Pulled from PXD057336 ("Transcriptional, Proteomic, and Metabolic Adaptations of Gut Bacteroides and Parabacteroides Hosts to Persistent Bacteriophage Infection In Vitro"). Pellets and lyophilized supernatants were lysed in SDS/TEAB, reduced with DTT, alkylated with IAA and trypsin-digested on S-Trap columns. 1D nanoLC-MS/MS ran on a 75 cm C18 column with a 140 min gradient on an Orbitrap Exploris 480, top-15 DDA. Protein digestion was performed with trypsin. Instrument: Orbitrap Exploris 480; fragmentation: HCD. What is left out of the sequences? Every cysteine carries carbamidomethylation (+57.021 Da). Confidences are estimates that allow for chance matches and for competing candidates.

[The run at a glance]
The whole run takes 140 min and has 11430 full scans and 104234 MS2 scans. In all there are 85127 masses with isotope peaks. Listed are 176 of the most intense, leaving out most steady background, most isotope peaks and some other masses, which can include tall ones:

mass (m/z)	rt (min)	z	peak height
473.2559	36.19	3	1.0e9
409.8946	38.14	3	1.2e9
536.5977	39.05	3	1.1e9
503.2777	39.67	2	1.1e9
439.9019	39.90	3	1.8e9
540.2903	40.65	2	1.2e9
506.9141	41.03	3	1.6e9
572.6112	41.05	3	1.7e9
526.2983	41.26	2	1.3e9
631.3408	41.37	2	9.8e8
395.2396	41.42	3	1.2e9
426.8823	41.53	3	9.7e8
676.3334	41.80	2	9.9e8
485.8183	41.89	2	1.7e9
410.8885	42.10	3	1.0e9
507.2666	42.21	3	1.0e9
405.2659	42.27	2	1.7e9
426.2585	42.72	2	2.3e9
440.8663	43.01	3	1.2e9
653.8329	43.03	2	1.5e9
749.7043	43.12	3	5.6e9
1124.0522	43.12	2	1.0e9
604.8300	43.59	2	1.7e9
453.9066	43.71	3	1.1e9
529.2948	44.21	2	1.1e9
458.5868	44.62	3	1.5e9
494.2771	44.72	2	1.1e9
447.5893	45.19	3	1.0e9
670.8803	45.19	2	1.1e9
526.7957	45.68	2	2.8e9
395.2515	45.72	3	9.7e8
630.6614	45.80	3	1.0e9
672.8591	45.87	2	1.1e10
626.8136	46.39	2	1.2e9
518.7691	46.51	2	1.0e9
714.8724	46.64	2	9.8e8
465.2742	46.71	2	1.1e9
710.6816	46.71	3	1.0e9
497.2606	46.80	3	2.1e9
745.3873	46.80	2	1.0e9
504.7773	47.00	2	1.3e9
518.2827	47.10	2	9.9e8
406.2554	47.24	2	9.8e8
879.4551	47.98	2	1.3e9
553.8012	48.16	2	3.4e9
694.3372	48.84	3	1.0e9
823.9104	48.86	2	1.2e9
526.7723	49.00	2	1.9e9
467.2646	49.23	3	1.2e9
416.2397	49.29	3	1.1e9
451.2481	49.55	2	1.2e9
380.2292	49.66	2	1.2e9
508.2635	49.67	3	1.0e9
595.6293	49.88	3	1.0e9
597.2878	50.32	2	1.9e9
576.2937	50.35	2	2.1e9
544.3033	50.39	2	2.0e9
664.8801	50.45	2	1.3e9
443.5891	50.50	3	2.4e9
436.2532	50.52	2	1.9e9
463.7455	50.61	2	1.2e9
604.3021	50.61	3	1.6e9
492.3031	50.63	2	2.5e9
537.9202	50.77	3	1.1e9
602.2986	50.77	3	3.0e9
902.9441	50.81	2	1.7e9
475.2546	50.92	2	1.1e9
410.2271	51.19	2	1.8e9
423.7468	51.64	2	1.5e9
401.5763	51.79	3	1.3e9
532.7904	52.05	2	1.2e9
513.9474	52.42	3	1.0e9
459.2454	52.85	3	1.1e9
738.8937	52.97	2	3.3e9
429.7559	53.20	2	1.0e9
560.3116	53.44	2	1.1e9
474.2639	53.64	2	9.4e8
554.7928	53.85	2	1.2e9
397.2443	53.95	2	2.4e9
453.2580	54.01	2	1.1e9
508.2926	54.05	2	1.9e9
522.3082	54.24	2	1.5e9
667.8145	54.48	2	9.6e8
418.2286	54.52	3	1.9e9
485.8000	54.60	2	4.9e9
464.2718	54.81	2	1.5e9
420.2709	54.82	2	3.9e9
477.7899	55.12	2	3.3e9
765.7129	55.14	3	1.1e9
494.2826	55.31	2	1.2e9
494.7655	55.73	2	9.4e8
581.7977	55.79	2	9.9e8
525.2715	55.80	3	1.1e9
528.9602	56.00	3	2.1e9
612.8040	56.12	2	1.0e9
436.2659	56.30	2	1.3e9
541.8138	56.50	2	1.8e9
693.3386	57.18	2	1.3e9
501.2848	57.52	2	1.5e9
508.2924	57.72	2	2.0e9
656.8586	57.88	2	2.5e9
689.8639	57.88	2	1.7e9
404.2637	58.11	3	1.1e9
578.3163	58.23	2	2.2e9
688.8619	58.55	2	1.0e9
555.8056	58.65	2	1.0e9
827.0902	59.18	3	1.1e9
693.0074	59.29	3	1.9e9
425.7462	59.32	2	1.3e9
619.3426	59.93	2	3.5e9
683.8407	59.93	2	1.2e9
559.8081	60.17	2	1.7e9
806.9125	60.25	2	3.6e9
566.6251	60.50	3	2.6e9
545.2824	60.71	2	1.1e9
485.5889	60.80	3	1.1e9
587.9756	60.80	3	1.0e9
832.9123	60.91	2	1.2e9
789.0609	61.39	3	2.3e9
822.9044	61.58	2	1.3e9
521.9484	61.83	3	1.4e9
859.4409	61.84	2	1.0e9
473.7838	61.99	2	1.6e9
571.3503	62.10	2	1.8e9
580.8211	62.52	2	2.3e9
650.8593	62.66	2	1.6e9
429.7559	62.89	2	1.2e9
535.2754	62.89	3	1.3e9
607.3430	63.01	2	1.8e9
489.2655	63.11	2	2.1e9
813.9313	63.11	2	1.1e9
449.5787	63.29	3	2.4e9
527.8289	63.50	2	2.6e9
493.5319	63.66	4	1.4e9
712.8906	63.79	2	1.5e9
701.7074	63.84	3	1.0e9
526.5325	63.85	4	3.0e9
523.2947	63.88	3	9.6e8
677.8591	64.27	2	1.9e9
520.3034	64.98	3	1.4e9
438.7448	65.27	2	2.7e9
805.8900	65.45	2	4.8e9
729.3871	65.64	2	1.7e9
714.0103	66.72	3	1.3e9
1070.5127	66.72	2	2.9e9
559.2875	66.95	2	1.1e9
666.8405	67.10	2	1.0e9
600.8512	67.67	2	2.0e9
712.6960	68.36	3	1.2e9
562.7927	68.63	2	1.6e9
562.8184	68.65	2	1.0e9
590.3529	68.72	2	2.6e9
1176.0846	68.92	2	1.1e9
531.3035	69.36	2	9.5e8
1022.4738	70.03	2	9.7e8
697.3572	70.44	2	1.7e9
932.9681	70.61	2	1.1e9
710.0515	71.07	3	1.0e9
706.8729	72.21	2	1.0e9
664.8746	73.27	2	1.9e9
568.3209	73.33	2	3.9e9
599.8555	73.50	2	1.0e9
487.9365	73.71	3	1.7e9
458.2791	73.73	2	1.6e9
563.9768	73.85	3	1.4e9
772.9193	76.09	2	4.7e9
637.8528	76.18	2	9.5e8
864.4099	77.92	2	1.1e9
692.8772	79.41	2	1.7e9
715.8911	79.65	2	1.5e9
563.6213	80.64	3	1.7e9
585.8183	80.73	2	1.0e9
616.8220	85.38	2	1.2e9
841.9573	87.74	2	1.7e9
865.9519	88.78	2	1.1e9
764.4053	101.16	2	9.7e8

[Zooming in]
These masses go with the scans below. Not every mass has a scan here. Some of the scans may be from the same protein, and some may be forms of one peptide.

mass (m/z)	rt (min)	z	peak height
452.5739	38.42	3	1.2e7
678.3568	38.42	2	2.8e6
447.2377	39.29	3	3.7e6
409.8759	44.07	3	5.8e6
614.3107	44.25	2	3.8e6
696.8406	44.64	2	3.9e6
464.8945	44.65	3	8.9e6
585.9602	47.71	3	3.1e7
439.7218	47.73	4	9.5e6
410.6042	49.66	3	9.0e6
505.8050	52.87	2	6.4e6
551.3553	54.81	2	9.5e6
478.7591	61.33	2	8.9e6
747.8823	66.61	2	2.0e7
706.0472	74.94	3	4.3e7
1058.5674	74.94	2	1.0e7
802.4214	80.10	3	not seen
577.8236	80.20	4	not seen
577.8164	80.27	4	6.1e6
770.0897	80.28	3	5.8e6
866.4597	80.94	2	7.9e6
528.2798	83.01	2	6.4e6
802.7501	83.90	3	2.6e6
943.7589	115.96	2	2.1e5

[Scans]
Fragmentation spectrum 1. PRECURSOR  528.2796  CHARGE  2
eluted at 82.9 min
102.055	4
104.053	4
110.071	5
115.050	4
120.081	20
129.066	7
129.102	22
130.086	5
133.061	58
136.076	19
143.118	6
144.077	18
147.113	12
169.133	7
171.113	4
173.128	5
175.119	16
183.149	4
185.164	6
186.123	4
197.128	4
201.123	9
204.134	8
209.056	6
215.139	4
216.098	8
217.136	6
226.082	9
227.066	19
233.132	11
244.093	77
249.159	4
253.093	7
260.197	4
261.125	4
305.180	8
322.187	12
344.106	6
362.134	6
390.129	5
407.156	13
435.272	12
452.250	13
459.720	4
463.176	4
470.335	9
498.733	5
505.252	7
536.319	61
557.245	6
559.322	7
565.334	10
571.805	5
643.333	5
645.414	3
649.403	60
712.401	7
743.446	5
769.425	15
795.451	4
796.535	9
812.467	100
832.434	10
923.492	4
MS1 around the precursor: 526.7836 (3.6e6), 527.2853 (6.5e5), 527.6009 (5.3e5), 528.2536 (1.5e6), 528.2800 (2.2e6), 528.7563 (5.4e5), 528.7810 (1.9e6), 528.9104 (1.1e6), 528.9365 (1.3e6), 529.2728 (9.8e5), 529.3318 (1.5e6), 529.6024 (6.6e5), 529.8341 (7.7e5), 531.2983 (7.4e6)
Leading candidate: DQYLTIFR (prob. 0.99)
From: ATP-binding cassette domain-containing protein (DWX27_10440, A0AAQ0RRX6, Bacteroides intestinalis)
Matched peaks: 120.081 Imm-F | 136.076 Imm-Y | 175.119 y1+ | 197.128 int LT-H2O | 215.139 int LT | 216.098 a2+ | 226.082 b2-H2O+ | 227.066 b2-NH3+ | 244.093 b2+ | 322.187 y2+ | 390.129 b3-NH3+ | 407.156 b3+ | 435.272 y3+ | 536.319 y4+ | 649.403 y5+ | 812.467 y6+ | 923.492 y7-NH3+

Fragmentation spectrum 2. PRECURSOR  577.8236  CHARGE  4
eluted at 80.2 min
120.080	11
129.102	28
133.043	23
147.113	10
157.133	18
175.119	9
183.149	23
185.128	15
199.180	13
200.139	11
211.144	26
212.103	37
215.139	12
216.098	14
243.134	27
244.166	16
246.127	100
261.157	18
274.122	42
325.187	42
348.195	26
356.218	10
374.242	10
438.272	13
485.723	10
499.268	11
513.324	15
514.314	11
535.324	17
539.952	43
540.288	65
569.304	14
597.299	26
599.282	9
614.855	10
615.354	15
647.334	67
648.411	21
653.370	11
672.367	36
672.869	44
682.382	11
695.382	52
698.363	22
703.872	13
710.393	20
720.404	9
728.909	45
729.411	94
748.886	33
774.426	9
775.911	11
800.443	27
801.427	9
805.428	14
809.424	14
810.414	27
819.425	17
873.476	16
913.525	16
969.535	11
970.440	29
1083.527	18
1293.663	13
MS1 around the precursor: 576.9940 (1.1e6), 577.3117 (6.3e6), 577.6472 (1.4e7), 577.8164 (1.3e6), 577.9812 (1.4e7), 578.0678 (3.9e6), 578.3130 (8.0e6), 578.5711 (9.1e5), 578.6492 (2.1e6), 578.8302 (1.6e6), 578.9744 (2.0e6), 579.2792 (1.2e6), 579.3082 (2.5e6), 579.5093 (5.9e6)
Leading candidate: NTTGVLLLTNDGDLASKLTHPK (prob. 0.90)
From: Pseudouridine synthase (rluB, A0A6N2XGV8, Bacteroides intestinalis)
Matched peaks: 129.102 y1-H2O+ | 147.113 y1+ | 216.098 b2+ | 244.166 y2+ | 682.382 b7-NH3+ | 698.363 y13++ | 748.886 y14++ | 805.428 y15++ | 913.525 b9+
Looks chimeric with: IPNLPIICDPSHIGGK, charge 3, m/z 577.65; its peaks: 211.144 b2+ | 261.157 y3+ | 325.187 b3+ | 438.272 b4+ | 535.324 b5+ | 648.411 b6+ | 695.382 y7+ | 810.414 y8+ | 970.440 y9+ | 1083.527 y10+ | 1293.663 y12+

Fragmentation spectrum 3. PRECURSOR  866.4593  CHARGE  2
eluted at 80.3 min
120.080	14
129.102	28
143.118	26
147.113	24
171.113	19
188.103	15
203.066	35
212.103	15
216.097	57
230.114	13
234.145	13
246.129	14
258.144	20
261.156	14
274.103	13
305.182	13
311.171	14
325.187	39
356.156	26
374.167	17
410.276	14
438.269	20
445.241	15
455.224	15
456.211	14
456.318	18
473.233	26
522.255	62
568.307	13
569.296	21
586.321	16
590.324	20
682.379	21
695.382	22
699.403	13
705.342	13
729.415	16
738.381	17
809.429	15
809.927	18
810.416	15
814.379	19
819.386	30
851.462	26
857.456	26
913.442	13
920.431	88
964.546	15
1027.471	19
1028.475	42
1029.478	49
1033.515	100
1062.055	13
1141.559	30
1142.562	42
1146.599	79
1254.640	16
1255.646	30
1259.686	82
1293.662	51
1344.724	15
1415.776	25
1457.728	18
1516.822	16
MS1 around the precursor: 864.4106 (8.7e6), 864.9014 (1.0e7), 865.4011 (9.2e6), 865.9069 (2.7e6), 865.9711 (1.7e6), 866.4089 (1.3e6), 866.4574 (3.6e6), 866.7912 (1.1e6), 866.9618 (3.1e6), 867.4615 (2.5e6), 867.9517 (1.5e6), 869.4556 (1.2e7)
Leading candidate: NTTGVLLLTNDGDLASK (prob. 0.99)
From: Pseudouridine synthase (rluB, A0A6N2XGV8, Bacteroides intestinalis)
Matched peaks: 129.102 y1-H2O+ | 147.113 y1+ | 188.103 a2+ | 216.097 b2+ | 234.145 y2+ | 258.144 int TGV | 305.182 y3+ | 356.156 b4-H2O+ | 374.167 b4+ | 445.241 a5+ | 455.224 b5-H2O+ | 456.211 b5-NH3+ | 473.233 b5+ | 568.307 b6-H2O+ | 569.296 b6-NH3+ | 586.321 b6+ | 682.379 b7-NH3+ | 699.403 b7+ | 705.342 y7+ | 819.386 y8+ | 857.456 prec-H2O++ | 920.431 y9+ | 1033.515 y10+ | 1146.599 y11+ | 1259.686 y12+ | 1415.776 y14+ | 1516.822 y15+
Looks chimeric with: IPNLPIICDPSHIGGK, charge 2, m/z 865.97; its peaks: 261.156 y3+ | 325.187 b3+ | 438.269 b4+ | 695.382 y7+ | 810.416 y8+ | 1293.662 y12+

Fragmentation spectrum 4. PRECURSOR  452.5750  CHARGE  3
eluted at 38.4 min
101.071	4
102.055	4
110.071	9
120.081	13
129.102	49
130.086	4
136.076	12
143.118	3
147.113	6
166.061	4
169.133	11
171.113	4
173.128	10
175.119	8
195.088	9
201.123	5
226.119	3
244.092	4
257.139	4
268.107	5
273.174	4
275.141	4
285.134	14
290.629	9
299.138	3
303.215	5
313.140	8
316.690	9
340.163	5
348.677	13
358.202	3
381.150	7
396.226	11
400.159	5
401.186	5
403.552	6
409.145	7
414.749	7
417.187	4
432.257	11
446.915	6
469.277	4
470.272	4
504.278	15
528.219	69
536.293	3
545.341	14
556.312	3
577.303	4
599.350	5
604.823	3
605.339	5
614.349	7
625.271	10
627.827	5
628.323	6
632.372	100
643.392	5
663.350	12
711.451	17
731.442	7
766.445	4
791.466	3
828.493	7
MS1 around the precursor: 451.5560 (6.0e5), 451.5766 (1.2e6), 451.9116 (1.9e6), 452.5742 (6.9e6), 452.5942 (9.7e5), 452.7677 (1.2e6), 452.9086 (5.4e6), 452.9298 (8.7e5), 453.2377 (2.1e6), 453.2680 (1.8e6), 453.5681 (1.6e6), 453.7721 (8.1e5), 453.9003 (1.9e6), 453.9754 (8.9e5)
Leading candidate: FHDQPVSIERK (prob. 0.99)
From: Pseudouridine synthase (rluB, A0A6N2XGV8, Bacteroides intestinalis)
Matched peaks: 101.071 Imm-Q | 102.055 Imm-E | 110.071 Imm-H | 120.081 Imm-F | 129.102 y1-H2O+ | 130.086 y1-NH3+ | 147.113 y1+ | 173.128 int SI-CO | 201.123 int SI | 226.119 int QP | 244.092 int DQ | 257.139 a2+ | 273.174 y4++ | 285.134 b2+ | 303.215 y2+ | 313.140 b5++ | 316.690 y5++ | 381.150 int HDQ | 400.159 b3+ | 403.552 y10+++ | 414.749 y7++ | 432.257 y3+ | 528.219 b4+ | 536.293 y9++ | 545.341 y4+ | 604.823 y10++ | 625.271 b5+ | 632.372 y5+ | 731.442 y6+ | 828.493 y7+

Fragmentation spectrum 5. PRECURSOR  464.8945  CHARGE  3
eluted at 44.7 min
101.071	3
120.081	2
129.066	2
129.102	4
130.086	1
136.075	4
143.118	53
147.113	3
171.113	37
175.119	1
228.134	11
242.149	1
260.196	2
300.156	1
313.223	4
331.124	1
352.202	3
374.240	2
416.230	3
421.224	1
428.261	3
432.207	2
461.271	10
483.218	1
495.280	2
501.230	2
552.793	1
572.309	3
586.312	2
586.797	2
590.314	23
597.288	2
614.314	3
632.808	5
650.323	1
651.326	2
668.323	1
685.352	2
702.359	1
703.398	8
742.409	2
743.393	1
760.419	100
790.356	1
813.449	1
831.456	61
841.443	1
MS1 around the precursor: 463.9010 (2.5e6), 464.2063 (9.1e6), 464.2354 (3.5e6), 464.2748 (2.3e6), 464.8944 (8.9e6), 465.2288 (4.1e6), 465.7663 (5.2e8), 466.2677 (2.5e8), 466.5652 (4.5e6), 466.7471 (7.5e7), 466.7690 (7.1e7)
Leading candidate: GACDERIYPVGR (prob. 0.90)
From: Pseudouridine synthase (rluB, A0A6N2XGV8, Bacteroides intestinalis)
Matched peaks: 101.071 a2+ | 129.066 b2+ | 136.075 Imm-Y | 175.119 y1+ | 428.261 y4+ | 495.280 y8++ | 552.793 y9++ | 632.808 y10++ | 668.323 y11++
Looks chimeric with: VAGLESNIK, charge 2, m/z 465.77; its peaks: 147.113 y1+ | 171.113 b2+ | 228.134 b3+ | 260.196 y2+ | 374.240 y3+ | 461.271 y4+ | 590.314 y5+ | 703.398 y6+ | 760.419 y7+ | 831.456 y8+

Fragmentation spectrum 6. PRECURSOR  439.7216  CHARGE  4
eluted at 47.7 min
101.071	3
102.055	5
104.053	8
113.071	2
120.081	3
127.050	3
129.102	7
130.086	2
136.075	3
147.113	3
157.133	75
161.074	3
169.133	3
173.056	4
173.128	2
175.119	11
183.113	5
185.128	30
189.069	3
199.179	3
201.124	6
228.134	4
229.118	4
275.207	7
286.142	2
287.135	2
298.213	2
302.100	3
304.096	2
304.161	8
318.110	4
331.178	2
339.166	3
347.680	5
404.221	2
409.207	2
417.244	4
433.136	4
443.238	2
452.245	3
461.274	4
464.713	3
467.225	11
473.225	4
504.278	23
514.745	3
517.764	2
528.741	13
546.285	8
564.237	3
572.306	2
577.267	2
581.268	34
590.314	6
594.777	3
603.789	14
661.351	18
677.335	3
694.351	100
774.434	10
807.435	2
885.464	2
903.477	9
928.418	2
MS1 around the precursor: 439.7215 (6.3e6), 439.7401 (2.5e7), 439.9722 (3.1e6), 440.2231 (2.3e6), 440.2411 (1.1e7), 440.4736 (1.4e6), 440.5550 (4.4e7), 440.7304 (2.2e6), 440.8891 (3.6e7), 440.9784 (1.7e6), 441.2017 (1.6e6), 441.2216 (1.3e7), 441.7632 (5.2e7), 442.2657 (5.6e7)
Leading candidate: GDEVKFHDQPVSIER (prob. 0.90)
From: Pseudouridine synthase (rluB, A0A6N2XGV8, Bacteroides intestinalis)
Matched peaks: 101.071 Imm-Q | 102.055 Imm-E | 120.081 Imm-F | 173.056 b2+ | 175.119 y1+ | 287.135 y2-NH3+ | 302.100 b3+ | 304.161 y2+ | 417.244 y3+ | 464.713 b8++ | 504.278 y4+ | 528.741 b9++ | 577.267 b10++ | 928.418 b8+
Looks chimeric with: LDGMEIAEADKK, charge 3, m/z 440.55; its peaks: 147.113 y1+ | 229.118 b2+ | 275.207 y2+ | 461.274 y4+ | 590.314 y5+ | 661.351 y6+ | 774.434 y7+ | 903.477 y8+

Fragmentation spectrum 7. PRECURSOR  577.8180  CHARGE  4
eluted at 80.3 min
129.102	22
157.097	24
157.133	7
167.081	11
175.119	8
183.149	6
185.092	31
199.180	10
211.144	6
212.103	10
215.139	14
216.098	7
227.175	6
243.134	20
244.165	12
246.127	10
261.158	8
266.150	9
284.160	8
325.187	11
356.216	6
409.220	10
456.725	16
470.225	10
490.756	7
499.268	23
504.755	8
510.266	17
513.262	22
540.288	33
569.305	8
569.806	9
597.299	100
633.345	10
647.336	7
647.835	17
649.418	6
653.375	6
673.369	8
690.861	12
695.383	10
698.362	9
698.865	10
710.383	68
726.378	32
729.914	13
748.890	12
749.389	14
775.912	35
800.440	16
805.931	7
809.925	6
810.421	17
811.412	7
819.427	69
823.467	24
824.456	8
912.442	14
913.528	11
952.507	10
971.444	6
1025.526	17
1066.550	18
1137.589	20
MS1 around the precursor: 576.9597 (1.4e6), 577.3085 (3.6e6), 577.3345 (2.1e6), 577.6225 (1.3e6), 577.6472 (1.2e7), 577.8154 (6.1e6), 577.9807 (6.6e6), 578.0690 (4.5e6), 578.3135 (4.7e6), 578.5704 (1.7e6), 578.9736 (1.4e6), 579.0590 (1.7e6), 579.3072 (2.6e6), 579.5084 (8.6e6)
Same precursor as scan 2 and at about the same time. The peaks in common include scan 2's b2+, b9+, y2+, y13++ and y14++.
Leading candidate: NTTGVLLLTNDGDLASKLTHPK (prob. 0.60)
From: Pseudouridine synthase (rluB, A0A6N2XGV8, Bacteroides intestinalis), if the peptide is right
Matched peaks: 129.102 y1-H2O+ | 216.098 b2+ | 244.165 y2+ | 698.362 y13++ | 698.865 y13++ iso1 | 748.890 y14++ | 749.389 y14++ iso1 | 913.528 b9+

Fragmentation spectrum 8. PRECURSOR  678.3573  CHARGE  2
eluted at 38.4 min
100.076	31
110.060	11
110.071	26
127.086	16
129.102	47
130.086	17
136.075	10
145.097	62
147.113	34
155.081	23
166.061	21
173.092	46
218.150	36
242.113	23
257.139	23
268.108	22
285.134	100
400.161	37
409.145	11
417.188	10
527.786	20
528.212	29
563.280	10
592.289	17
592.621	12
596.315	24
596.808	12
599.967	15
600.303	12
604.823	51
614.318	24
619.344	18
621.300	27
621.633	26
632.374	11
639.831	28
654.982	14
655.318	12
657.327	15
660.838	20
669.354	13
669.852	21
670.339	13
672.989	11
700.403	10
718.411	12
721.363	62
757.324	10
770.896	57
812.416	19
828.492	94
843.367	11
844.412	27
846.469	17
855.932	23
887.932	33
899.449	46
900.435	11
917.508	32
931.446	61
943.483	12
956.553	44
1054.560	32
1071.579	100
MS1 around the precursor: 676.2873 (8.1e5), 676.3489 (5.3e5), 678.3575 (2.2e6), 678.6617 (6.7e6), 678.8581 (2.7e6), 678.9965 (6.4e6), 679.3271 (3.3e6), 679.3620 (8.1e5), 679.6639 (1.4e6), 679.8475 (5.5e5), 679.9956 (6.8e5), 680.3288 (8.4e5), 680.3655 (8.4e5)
Same neutral mass as scan 4, at another charge and at about the same time. Shared peaks include scan 4's b2+, b3+, y1+, y5+, y7+ and y10++.
Leading candidate: FHDQPVSIERK (prob. 0.99)
From: Pseudouridine synthase (rluB, A0A6N2XGV8, Bacteroides intestinalis)
Matched peaks: 110.071 Imm-H | 129.102 y1-H2O+ | 130.086 y1-NH3+ | 147.113 y1+ | 257.139 a2+ | 285.134 b2+ | 400.161 b3+ | 596.315 y10-NH3++ | 604.823 y10++ | 632.374 y5+ | 669.354 prec-H2O++ | 828.492 y7+ | 956.553 y8+ | 1054.560 y9-NH3+ | 1071.579 y9+
Looks chimeric with: ATSSM(ox)VYSHHAQVSNSIAK, charge 3, m/z 678.66; its peaks: 173.092 b2+ | 218.150 y2+ | 619.344 y6+ | 718.411 y7+ | 846.469 y8+ | 917.508 y9+

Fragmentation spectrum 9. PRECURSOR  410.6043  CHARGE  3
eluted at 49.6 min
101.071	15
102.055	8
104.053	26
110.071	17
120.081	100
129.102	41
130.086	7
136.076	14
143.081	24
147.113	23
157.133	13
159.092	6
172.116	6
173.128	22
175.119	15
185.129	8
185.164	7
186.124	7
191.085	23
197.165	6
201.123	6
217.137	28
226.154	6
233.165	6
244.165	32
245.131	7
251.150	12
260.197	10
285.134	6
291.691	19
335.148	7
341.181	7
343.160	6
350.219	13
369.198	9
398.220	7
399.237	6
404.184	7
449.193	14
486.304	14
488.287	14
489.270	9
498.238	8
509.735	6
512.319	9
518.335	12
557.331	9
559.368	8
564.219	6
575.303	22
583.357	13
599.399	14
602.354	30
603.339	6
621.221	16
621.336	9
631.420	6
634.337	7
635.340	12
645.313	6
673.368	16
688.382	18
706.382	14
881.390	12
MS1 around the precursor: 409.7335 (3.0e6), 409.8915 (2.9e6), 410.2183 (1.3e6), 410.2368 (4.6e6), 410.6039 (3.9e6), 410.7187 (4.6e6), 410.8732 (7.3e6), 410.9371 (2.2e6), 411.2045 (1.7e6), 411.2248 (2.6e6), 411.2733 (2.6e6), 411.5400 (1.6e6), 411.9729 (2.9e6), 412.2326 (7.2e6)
Leading candidate: KIYILLNKPK (prob. 0.90)
From: Pseudouridine synthase (rluB, A0A6N2XGV8, Bacteroides intestinalis)
Matched peaks: 129.102 y1-H2O+ | 130.086 y1-NH3+ | 136.076 Imm-Y | 147.113 y1+ | 226.154 y2-H2O+ | 244.165 y2+ | 486.304 y4+ | 518.335 b4+ | 631.420 b5+
Looks chimeric with: VLHFIGDNCR, charge 3, m/z 410.87; its peaks: 175.119 y1+ | 335.148 y2+ | 350.219 b3+ | 449.193 y3+ | 564.219 y4+ | 881.390 y7+

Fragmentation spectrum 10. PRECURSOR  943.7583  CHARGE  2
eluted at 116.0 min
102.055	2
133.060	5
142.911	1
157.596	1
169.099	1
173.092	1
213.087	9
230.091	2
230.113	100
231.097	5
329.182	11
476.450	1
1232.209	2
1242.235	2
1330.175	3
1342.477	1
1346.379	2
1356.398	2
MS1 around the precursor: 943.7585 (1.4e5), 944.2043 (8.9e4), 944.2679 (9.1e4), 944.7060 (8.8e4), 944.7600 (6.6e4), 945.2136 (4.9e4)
Leading candidate: none found

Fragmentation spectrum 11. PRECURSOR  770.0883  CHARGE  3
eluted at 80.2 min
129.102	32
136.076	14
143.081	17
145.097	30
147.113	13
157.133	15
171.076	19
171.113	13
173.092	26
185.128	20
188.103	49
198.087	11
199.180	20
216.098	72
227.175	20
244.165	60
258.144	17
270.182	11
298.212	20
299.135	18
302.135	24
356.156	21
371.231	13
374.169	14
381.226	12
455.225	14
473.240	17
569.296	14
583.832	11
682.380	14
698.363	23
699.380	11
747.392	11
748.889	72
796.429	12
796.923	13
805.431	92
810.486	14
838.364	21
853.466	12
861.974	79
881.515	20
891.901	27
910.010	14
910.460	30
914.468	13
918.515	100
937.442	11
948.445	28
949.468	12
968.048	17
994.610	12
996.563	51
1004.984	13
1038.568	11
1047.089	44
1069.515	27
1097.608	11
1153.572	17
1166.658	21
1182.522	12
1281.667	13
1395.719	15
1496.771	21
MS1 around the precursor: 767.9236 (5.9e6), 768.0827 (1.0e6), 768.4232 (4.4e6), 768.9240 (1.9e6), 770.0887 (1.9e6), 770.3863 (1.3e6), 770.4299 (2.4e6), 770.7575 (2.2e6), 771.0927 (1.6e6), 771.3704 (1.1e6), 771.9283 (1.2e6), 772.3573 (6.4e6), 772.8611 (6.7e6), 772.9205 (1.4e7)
Same neutral mass as scan 2, at another charge and at about the same time. The peaks in common include that scan's b2+, y1+, y2+, y13++, y14++ and y15++.
Leading candidate: NTTGVLLLTNDGDLASKLTHPK (prob. 0.99)
From: Pseudouridine synthase (rluB, A0A6N2XGV8, Bacteroides intestinalis)
Matched peaks: 129.102 y1-H2O+ | 147.113 y1+ | 157.133 int LA-CO | 185.128 int LA | 188.103 a2+ | 198.087 b2-H2O+ | 199.180 int LL-CO | 216.098 b2+ | 227.175 int LL | 244.165 y2+ | 258.144 int TGV | 270.182 int GVL | 299.135 b3-H2O+ | 356.156 b4-H2O+ | 371.231 int TGVL | 374.169 b4+ | 381.226 y3+ | 455.225 b5-H2O+ | 473.240 b5+ | 569.296 b6-NH3+ | 583.832 y11++ | 682.380 b7-NH3+ | 698.363 y13++ | 748.889 y14++ | 796.429 y15-H2O++ | 796.923 y15-NH3++ | 805.431 y15++ | 810.486 y7+ | 853.466 y16-NH3++ | 861.974 y16++ | 881.515 y8+ | 910.010 y17-NH3++ | 918.515 y17++ | 968.048 y18++ | 994.610 y9+ | 996.563 y19++ | 1038.568 y20-NH3++ | 1047.089 y20++ | 1097.608 y21++ | 1166.658 y11+ | 1281.667 y12+ | 1395.719 y13+ | 1496.771 y14+

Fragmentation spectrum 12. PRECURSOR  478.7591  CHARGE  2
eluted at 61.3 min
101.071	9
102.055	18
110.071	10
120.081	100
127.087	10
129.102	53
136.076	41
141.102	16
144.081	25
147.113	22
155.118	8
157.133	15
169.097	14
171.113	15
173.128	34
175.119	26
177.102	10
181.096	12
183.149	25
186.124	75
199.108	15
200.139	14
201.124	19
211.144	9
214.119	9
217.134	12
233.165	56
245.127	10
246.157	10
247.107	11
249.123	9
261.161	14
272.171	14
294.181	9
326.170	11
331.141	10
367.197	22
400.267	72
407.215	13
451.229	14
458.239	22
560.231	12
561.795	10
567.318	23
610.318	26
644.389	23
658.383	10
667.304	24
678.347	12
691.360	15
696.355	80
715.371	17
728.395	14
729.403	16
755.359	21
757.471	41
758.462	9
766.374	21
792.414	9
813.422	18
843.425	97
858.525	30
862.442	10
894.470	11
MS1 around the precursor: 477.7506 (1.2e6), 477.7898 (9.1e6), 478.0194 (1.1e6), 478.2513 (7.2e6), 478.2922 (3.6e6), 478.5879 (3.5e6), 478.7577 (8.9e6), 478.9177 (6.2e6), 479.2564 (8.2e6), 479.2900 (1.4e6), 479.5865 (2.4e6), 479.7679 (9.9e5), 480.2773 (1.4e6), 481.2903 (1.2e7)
Leading candidate: IFESLGYK (prob. 0.99)
From: Pseudouridine synthase (rluB, A0A6N2XGV8, Bacteroides intestinalis)
Matched peaks: 102.055 Imm-E | 120.081 Imm-F | 129.102 y1-H2O+ | 136.076 Imm-Y | 147.113 y1+ | 233.165 a2+ | 261.161 b2+ | 367.197 y3+ | 567.318 y5+ | 678.347 y6-H2O+ | 696.355 y6+ | 843.425 y7+
Looks chimeric with: NVPLDKVTDFER, charge 3, m/z 478.25; its peaks: 175.119 y1+ | 214.119 b2+ | 451.229 y3+ | 667.304 y5+ | 766.374 y6+ | 894.470 y7+

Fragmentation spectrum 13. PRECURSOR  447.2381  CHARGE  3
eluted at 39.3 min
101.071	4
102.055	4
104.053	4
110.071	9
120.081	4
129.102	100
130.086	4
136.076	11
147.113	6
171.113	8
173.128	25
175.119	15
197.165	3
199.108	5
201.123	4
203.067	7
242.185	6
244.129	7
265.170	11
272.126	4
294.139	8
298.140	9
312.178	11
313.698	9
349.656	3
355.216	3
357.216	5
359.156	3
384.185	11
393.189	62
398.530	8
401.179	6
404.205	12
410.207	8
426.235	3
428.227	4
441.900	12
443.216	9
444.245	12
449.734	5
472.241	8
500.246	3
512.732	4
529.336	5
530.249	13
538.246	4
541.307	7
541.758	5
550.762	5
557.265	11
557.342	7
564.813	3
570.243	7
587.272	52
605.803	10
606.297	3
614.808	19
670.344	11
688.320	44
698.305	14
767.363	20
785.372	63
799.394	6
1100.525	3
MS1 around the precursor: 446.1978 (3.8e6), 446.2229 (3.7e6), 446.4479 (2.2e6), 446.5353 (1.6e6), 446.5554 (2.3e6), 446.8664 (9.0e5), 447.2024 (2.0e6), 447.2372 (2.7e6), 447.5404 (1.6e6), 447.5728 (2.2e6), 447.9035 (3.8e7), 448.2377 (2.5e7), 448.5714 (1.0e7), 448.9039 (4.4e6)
Leading candidate: RDEVGIEIHSGK (prob. 0.90)
From: Pseudouridine synthase (rluB, A0A6N2XGV8, Bacteroides intestinalis)
Matched peaks: 102.055 Imm-E | 110.071 Imm-H | 129.102 y1-H2O+ | 130.086 y1-NH3+ | 147.113 y1+ | 401.179 b3+ | 410.207 y4-H2O+ | 428.227 y4+ | 500.246 b4+ | 541.307 y5+ | 557.265 b5+ | 670.344 b6+ | 799.394 b7+
Looks chimeric with: IKDSLPTGSMHR, charge 3, m/z 447.90; its peaks: 175.119 y1+ | 242.185 b2+ | 312.178 y2+ | 443.216 y3+ | 444.245 b4+ | 530.249 y4+ | 587.272 y5+ | 688.320 y6+ | 785.372 y7+

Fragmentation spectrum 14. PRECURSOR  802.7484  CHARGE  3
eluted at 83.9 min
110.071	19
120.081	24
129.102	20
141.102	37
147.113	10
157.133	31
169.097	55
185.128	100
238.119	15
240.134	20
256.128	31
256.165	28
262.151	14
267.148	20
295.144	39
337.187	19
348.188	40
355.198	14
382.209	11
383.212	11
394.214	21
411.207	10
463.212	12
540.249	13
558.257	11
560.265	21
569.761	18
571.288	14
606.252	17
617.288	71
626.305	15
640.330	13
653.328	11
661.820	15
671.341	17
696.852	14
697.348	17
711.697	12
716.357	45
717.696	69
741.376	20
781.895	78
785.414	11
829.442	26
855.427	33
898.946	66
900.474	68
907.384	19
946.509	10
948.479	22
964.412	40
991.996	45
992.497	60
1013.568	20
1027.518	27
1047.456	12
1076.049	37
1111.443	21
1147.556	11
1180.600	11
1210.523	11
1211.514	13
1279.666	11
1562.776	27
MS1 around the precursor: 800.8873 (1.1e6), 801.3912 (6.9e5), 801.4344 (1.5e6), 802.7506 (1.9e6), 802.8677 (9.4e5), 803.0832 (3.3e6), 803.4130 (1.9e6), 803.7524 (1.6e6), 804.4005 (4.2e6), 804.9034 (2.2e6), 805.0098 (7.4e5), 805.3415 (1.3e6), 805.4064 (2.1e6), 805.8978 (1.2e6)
Leading candidate: LAAPASVSFPADEHIAIVGPN(deam)GSGK (prob. 0.98)
From: ATP-binding cassette domain-containing protein (DWX27_10440, A0AAQ0RRX6, Bacteroides intestinalis)
Matched peaks: 110.071 Imm-H | 120.081 Imm-F | 129.102 y1-H2O+ | 141.102 int AP-CO | 147.113 y1+ | 157.133 a2+ | 169.097 int AP | 185.128 b2+ | 238.119 int PAS-H2O | 240.134 int AAP | 256.128 int PAS | 256.165 b3+ | 348.188 y4+ | 355.198 int PASV | 463.212 y5+ | 560.265 y6+ | 617.288 y7+ | 640.330 y13++ | 697.348 b14++ | 716.357 y8+ | 717.696 y22+++ | 741.376 y23+++ | 781.895 y16++ | 829.442 y9+ | 855.427 y17++ | 898.946 y18++ | 900.474 y10+ | 948.479 y19++ | 991.996 y20++ | 992.497 y20++ iso1 | 1013.568 y11+ | 1027.518 y21++ | 1076.049 y22++ | 1279.666 y13+ | 1562.776 y16+

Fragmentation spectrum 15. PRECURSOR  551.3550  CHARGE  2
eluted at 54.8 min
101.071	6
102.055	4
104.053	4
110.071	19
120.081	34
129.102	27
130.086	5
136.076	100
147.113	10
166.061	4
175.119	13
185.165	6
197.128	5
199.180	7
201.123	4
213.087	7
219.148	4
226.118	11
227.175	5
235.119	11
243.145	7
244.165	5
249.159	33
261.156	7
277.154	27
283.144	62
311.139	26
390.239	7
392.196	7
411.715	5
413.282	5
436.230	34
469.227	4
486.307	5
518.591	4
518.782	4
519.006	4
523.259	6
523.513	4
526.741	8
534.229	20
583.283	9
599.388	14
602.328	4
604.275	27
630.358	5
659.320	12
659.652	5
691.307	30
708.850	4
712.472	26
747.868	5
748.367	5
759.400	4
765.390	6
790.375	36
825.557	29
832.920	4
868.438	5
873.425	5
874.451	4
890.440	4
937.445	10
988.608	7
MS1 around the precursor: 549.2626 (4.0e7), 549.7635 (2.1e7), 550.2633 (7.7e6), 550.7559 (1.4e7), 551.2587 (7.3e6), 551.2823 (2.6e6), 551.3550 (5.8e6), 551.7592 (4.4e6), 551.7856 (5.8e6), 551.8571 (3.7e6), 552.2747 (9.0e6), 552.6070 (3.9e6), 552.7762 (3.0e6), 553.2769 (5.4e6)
Relative to scan 9, this peptide measures about 128.10 Da lighter. The peaks in common include that scan's y1+, y2+ and y4+. Shifted by that mass: scan 9's b4+ to 390.239 (b3+ here).
Leading candidate: IYILLNKPK (prob. 0.99)
From: Pseudouridine synthase (rluB, A0A6N2XGV8, Bacteroides intestinalis)
Matched peaks: 129.102 y1-H2O+ | 130.086 y1-NH3+ | 136.076 Imm-Y | 147.113 y1+ | 244.165 y2+ | 249.159 a2+ | 277.154 b2+ | 390.239 b3+ | 413.282 y7++ | 486.307 y4+ | 599.388 y5+ | 712.472 y6+ | 825.557 y7+
Looks chimeric with: YFVSPDMNK, charge 2, m/z 550.76; its peaks: 261.156 y2+ | 311.139 b2+ | 392.196 y3+ | 604.275 y5+ | 691.307 y6+ | 790.375 y7+ | 937.445 y8+

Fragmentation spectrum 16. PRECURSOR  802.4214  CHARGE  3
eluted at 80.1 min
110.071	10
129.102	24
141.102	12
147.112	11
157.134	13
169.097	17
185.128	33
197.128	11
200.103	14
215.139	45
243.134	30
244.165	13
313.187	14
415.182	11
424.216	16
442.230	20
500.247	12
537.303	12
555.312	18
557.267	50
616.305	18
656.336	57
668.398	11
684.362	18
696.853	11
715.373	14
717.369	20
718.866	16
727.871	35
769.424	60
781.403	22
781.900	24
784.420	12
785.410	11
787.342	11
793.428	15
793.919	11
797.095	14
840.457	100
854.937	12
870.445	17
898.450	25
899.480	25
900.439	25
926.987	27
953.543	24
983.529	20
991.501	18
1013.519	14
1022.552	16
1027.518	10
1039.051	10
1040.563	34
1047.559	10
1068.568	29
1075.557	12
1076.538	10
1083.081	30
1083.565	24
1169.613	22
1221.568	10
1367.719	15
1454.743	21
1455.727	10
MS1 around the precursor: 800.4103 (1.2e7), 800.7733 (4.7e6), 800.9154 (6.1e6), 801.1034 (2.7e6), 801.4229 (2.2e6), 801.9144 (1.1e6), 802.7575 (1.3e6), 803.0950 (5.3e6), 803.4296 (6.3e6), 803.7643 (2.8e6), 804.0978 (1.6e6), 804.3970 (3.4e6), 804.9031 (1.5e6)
Relative to scan 14, the neutral mass is about 0.98 Da lighter. Shared peaks include scan 14's b2+ and y1+. Shifted by that mass, divided by the ion's charge: that scan's y7+ to 616.305, y8+ to 715.373, y16++ to 781.403, y17++ to 854.937, y18++ to 898.450.
Leading candidate: LAAPASVSFPADEHIAIVGPNGSGK (prob. 0.90)
From: ATP-binding cassette domain-containing protein (DWX27_10440, A0AAQ0RRX6, Bacteroides intestinalis)
Matched peaks: 110.071 Imm-H | 129.102 y1-H2O+ | 147.112 y1+ | 157.134 a2+ | 185.128 b2+ | 616.305 y7+ | 715.373 y8+ | 717.369 y22+++ | 781.403 y16++ | 781.900 y16++ iso1 | 854.937 y17++ | 898.450 y18++ | 991.501 y20++ | 1075.557 y22++

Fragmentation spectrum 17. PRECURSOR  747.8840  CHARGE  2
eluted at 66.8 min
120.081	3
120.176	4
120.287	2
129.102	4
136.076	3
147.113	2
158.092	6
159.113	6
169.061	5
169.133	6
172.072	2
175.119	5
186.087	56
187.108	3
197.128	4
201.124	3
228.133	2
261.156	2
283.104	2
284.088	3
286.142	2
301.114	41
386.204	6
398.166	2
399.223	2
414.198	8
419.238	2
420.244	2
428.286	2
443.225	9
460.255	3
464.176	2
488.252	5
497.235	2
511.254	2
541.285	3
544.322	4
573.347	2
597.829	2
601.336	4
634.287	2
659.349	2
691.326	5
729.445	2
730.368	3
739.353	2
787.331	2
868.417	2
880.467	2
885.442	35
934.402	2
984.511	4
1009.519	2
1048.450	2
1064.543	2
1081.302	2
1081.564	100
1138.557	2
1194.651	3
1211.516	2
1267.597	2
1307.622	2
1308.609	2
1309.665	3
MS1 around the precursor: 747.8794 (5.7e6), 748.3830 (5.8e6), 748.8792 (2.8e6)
Leading candidate: NADIPVPEDLQQR (prob. 0.99)
From: ATP-binding cassette domain-containing protein (DWX27_10440, A0AAQ0RRX6, Bacteroides intestinalis)
Matched peaks: 158.092 a2+ | 169.061 b2-NH3+ | 169.133 int PV-CO | 175.119 y1+ | 186.087 b2+ | 197.128 int PV | 283.104 b3-H2O+ | 284.088 b3-NH3+ | 301.114 b3+ | 386.204 a4+ | 414.198 b4+ | 443.225 y7++ | 511.254 b5+ | 541.285 y9++ | 544.322 y4+ | 597.829 y10++ | 659.349 y5+ | 868.417 y7-NH3+ | 885.442 y7+ | 984.511 y8+ | 1081.564 y9+ | 1194.651 y10+ | 1309.665 y11+
Looks chimeric with: INEEEMKDAFLR, charge 2, m/z 747.87; its peaks: 228.133 b2+ | 880.467 y7+ | 1009.519 y8+ | 1138.557 y9+ | 1267.597 y10+

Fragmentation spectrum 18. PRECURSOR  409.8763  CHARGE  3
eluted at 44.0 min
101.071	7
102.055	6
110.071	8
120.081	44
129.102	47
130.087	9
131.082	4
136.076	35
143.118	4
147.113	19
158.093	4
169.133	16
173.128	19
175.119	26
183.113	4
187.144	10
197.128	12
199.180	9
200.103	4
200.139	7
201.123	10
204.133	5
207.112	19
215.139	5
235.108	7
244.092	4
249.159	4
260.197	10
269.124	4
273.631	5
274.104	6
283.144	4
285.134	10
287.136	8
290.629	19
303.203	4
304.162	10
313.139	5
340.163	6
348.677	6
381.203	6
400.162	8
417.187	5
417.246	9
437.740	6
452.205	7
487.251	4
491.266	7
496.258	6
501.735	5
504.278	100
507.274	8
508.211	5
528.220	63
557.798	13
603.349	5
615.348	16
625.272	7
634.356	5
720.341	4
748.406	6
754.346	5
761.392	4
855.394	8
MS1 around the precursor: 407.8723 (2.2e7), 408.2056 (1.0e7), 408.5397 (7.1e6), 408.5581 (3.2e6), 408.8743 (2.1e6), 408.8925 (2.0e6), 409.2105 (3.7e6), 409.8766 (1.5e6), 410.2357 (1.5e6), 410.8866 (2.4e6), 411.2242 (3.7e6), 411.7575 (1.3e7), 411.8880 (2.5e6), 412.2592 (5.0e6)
Against scan 8, this peptide measures about 128.09 Da lighter. Shared peaks include that scan's b2+ and b3+. Shifted by that mass: scan 8's y5+ to 504.278 (y4+ here).
Leading candidate: FHDQPVSIER (prob. 0.99)
From: Pseudouridine synthase (rluB, A0A6N2XGV8, Bacteroides intestinalis)
Matched peaks: 101.071 Imm-Q | 102.055 Imm-E | 110.071 Imm-H | 120.081 Imm-F | 158.093 y1-NH3+ | 169.133 int PV-CO | 173.128 int SI-CO | 175.119 y1+ | 183.113 int SI-H2O | 197.128 int PV | 201.123 int SI | 244.092 int DQ | 285.134 b2+ | 287.136 y2-NH3+ | 304.162 y2+ | 313.139 b5++ | 400.162 b3+ | 417.246 y3+ | 487.251 y4-NH3+ | 504.278 y4+ | 528.220 b4+ | 603.349 y5+ | 625.272 b5+

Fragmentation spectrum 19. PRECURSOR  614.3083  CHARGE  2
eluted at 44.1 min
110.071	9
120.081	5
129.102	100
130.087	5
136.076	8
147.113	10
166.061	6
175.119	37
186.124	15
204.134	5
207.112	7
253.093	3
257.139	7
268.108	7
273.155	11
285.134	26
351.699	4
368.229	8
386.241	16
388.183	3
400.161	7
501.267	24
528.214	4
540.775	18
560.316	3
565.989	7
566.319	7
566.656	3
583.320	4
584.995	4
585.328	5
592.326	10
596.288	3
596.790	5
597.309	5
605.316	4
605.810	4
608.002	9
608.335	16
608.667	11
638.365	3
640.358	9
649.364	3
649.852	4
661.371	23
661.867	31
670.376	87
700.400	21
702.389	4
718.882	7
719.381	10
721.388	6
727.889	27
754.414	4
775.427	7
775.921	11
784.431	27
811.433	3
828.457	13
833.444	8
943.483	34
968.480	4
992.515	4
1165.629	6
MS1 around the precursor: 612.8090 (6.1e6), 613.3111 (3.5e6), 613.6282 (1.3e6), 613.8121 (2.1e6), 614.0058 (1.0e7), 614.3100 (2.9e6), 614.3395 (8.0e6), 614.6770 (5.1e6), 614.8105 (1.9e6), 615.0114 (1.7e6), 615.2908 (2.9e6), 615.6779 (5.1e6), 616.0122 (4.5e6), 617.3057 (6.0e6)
The same neutral mass as scan 18, in a different charge state and at about the same time. The peaks in common include that scan's b2+, b3+ and y1+.
Leading candidate: FHDQPVSIER (prob. 0.99)
From: Pseudouridine synthase (rluB, A0A6N2XGV8, Bacteroides intestinalis)
Matched peaks: 110.071 Imm-H | 120.081 Imm-F | 175.119 y1+ | 257.139 a2+ | 285.134 b2+ | 400.161 b3+ | 540.775 y9++ | 700.400 y6+ | 811.433 y7-NH3+ | 828.457 y7+ | 943.483 y8+

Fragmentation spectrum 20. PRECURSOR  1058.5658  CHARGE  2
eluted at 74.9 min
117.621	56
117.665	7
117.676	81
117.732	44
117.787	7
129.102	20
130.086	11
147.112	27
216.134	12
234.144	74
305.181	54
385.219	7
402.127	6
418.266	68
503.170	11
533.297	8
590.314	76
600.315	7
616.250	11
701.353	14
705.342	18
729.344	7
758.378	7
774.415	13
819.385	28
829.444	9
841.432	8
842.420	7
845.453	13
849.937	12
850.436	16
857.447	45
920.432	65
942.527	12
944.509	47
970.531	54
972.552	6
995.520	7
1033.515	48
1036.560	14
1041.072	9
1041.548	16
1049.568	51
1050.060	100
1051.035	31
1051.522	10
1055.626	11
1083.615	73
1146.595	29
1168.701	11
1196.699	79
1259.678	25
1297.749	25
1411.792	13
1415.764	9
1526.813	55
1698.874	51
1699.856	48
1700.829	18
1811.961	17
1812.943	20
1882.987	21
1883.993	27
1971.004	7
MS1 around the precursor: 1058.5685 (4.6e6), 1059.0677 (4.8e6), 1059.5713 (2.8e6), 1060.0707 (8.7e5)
Relative to scan 3, this peptide measures about 384.21 Da heavier. The peaks in common include scan 3's y3+, y7+, y8+, y9+, y10+, y11+, y12+ and y14+. Moved by the same mass: that scan's b2+ to 600.315 (b5+ here), b4+ to 758.378 (b7+ here), b5+ to 857.447 (b8+ here), b6+ to 970.531 (b9+ here), b7+ to 1083.615 (b10+ here).
Leading candidate: LDRNTTGVLLLTNDGDLASK (prob. 0.99)
From: Pseudouridine synthase (rluB, A0A6N2XGV8, Bacteroides intestinalis)
Matched peaks: 129.102 y1-H2O+ | 130.086 y1-NH3+ | 147.112 y1+ | 216.134 y2-H2O+ | 234.144 y2+ | 305.181 y3+ | 385.219 b3+ | 402.127 int NDGD | 418.266 y4+ | 533.297 y5+ | 590.314 y6+ | 600.315 b5+ | 701.353 b6+ | 705.342 y7+ | 758.378 b7+ | 819.385 y8+ | 849.937 b16++ | 850.436 b16++ iso1 | 857.447 b8+ | 920.432 y9+ | 944.509 y18++ | 970.531 b9+ | 1033.515 y10+ | 1049.568 prec-H2O++ | 1050.060 prec-NH3++ | 1055.626 a10+ | 1083.615 b10+ | 1146.595 y11+ | 1168.701 a11+ | 1196.699 b11+ | 1259.678 y12+ | 1297.749 b12+ | 1411.792 b13+ | 1415.764 y14+ | 1526.813 b14+ | 1698.874 b16+ | 1811.961 b17+ | 1882.987 b18+ | 1883.993 b18+ iso1

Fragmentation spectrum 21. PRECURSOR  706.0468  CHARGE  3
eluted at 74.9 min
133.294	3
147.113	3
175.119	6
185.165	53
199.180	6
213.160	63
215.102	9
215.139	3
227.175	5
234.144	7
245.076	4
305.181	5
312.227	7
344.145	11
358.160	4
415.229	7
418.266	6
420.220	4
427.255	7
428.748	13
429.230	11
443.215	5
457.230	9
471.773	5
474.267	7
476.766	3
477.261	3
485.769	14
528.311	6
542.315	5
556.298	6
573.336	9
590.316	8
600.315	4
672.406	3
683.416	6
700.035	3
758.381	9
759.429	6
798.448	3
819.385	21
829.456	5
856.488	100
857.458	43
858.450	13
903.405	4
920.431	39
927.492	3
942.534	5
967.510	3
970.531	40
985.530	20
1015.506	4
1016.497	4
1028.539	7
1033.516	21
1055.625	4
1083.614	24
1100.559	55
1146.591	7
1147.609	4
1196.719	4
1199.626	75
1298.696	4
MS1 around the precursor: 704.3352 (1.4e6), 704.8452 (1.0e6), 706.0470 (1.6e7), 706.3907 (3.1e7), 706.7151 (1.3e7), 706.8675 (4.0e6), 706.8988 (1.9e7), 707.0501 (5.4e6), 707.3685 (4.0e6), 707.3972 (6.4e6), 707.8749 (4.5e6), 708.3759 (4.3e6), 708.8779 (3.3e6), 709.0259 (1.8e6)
Same neutral mass as scan 20, in a different charge state and at about the same time. The peaks in common include that scan's y2+, y3+, y4+, y6+, y8+, y9+, y10+ and y11+.
Leading candidate: LDRNTTGVLLLTNDGDLASK (prob. 0.99)
From: Pseudouridine synthase (rluB, A0A6N2XGV8, Bacteroides intestinalis)
Matched peaks: 147.113 y1+ | 234.144 y2+ | 305.181 y3+ | 418.266 y4+ | 420.220 b8-H2O++ | 429.230 b8++ | 476.766 b9-H2O++ | 477.261 b9-NH3++ | 485.769 b9++ | 542.315 b10++ | 590.316 y6+ | 600.315 b5+ | 700.035 prec-H2O+++ | 758.381 b7+ | 819.385 y8+ | 829.456 a8+ | 857.458 b8+ | 903.405 y9-NH3+ | 920.431 y9+ | 942.534 a9+ | 970.531 b9+ | 1015.506 y10-H2O+ | 1016.497 y10-NH3+ | 1033.516 y10+ | 1055.625 a10+ | 1083.614 b10+ | 1146.591 y11+ | 1196.719 b11+
Looks chimeric with: IVVDEPSVVALDR, charge 2, m/z 706.39; its peaks: 175.119 y1+ | 213.160 b2+ | 312.227 b3+ | 427.255 b4+ | 474.267 y4+ | 556.298 b5+ | 573.336 y5+ | 672.406 y6+ | 856.488 y8+ | 985.530 y9+ | 1100.559 y10+ | 1199.626 y11+ | 1298.696 y12+

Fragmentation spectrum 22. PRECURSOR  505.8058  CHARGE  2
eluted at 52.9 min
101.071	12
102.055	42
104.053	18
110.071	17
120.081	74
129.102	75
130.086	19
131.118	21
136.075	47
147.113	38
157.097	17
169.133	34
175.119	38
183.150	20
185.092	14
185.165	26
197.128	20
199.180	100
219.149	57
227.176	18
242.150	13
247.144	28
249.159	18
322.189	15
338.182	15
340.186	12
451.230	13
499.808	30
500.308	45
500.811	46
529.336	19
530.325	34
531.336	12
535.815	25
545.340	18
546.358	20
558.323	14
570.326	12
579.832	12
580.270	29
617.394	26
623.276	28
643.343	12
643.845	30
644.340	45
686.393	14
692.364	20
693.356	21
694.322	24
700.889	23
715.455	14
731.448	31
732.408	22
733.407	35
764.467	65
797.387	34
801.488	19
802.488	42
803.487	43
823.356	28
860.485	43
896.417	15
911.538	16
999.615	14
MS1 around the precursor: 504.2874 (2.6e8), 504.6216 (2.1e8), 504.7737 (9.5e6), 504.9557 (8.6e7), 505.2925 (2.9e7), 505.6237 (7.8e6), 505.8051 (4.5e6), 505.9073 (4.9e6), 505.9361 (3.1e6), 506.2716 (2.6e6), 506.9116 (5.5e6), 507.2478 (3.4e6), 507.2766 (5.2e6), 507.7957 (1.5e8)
Leading candidate: VFFAGLTKK (prob. 0.99)
From: Pseudouridine synthase (rluB, A0A6N2XGV8, Bacteroides intestinalis)
Matched peaks: 120.081 Imm-F | 129.102 y1-H2O+ | 130.086 y1-NH3+ | 147.113 y1+ | 219.149 a2+ | 242.150 int AGL | 247.144 b2+ | 529.336 y5-NH3+ | 546.358 y5+ | 617.394 y6+ | 764.467 y7+ | 911.538 y8+
Looks chimeric with: TRYSDAELEEFR, charge 3, m/z 505.91; its peaks: 175.119 y1+ | 322.189 y2+ | 451.230 y3+ | 580.270 y4+ | 623.276 b5+ | 693.356 y5+ | 823.356 b7+

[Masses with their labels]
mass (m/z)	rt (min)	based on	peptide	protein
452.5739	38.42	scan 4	FHDQPVSIERK	rluB
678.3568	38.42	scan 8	FHDQPVSIERK	rluB
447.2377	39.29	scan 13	RDEVGIEIHSGK	rluB
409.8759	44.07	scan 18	FHDQPVSIER	rluB
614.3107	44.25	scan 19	FHDQPVSIER	rluB
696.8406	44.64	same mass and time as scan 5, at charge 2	GACDERIYPVGR	rluB
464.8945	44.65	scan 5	GACDERIYPVGR	rluB
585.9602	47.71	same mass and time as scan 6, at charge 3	GDEVKFHDQPVSIER	rluB
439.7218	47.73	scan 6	GDEVKFHDQPVSIER	rluB
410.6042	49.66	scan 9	KIYILLNKPK	rluB
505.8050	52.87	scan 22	VFFAGLTKK	rluB
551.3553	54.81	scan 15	IYILLNKPK	rluB
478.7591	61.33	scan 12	IFESLGYK	rluB
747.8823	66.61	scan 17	NADIPVPEDLQQR	ATP-binding cassette domain-containing protein (A0AAQ0RRX6)
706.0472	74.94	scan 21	LDRNTTGVLLLTNDGDLASK	rluB
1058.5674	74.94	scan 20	LDRNTTGVLLLTNDGDLASK	rluB
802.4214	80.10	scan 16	LAAPASVSFPADEHIAIVGPNGSGK	ATP-binding cassette domain-containing protein (A0AAQ0RRX6)
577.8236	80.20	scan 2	NTTGVLLLTNDGDLASKLTHPK	rluB
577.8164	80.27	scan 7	NTTGVLLLTNDGDLASKLTHPK (uncertain)	rluB, if the peptide is right
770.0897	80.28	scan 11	NTTGVLLLTNDGDLASKLTHPK	rluB
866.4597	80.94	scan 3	NTTGVLLLTNDGDLASK	rluB
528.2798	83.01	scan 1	DQYLTIFR	ATP-binding cassette domain-containing protein (A0AAQ0RRX6)
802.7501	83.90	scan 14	LAAPASVSFPADEHIAIVGPN(deam)GSGK	ATP-binding cassette domain-containing protein (A0AAQ0RRX6)
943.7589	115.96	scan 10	no label	-

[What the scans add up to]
- Scans 1, 14, 16 and 17: 3 peptides of ATP-binding cassette domain-containing protein (DWX27_10440, A0AAQ0RRX6, Bacteroides intestinalis). These scans cover residues 21-45 and 230-250 of its 484 residues.
- Scans 2, 3, 4, 5, 6, 8, 9, 11, 12, 13, 15, 18, 19, 20, 21 and 22: 12 peptides of Pseudouridine synthase (rluB, A0A6N2XGV8, Bacteroides intestinalis). These scans cover residues 292-316, 337-373, 420-431, 438-445 and 452-460 of its 484 residues. Scan 7 may belong here too.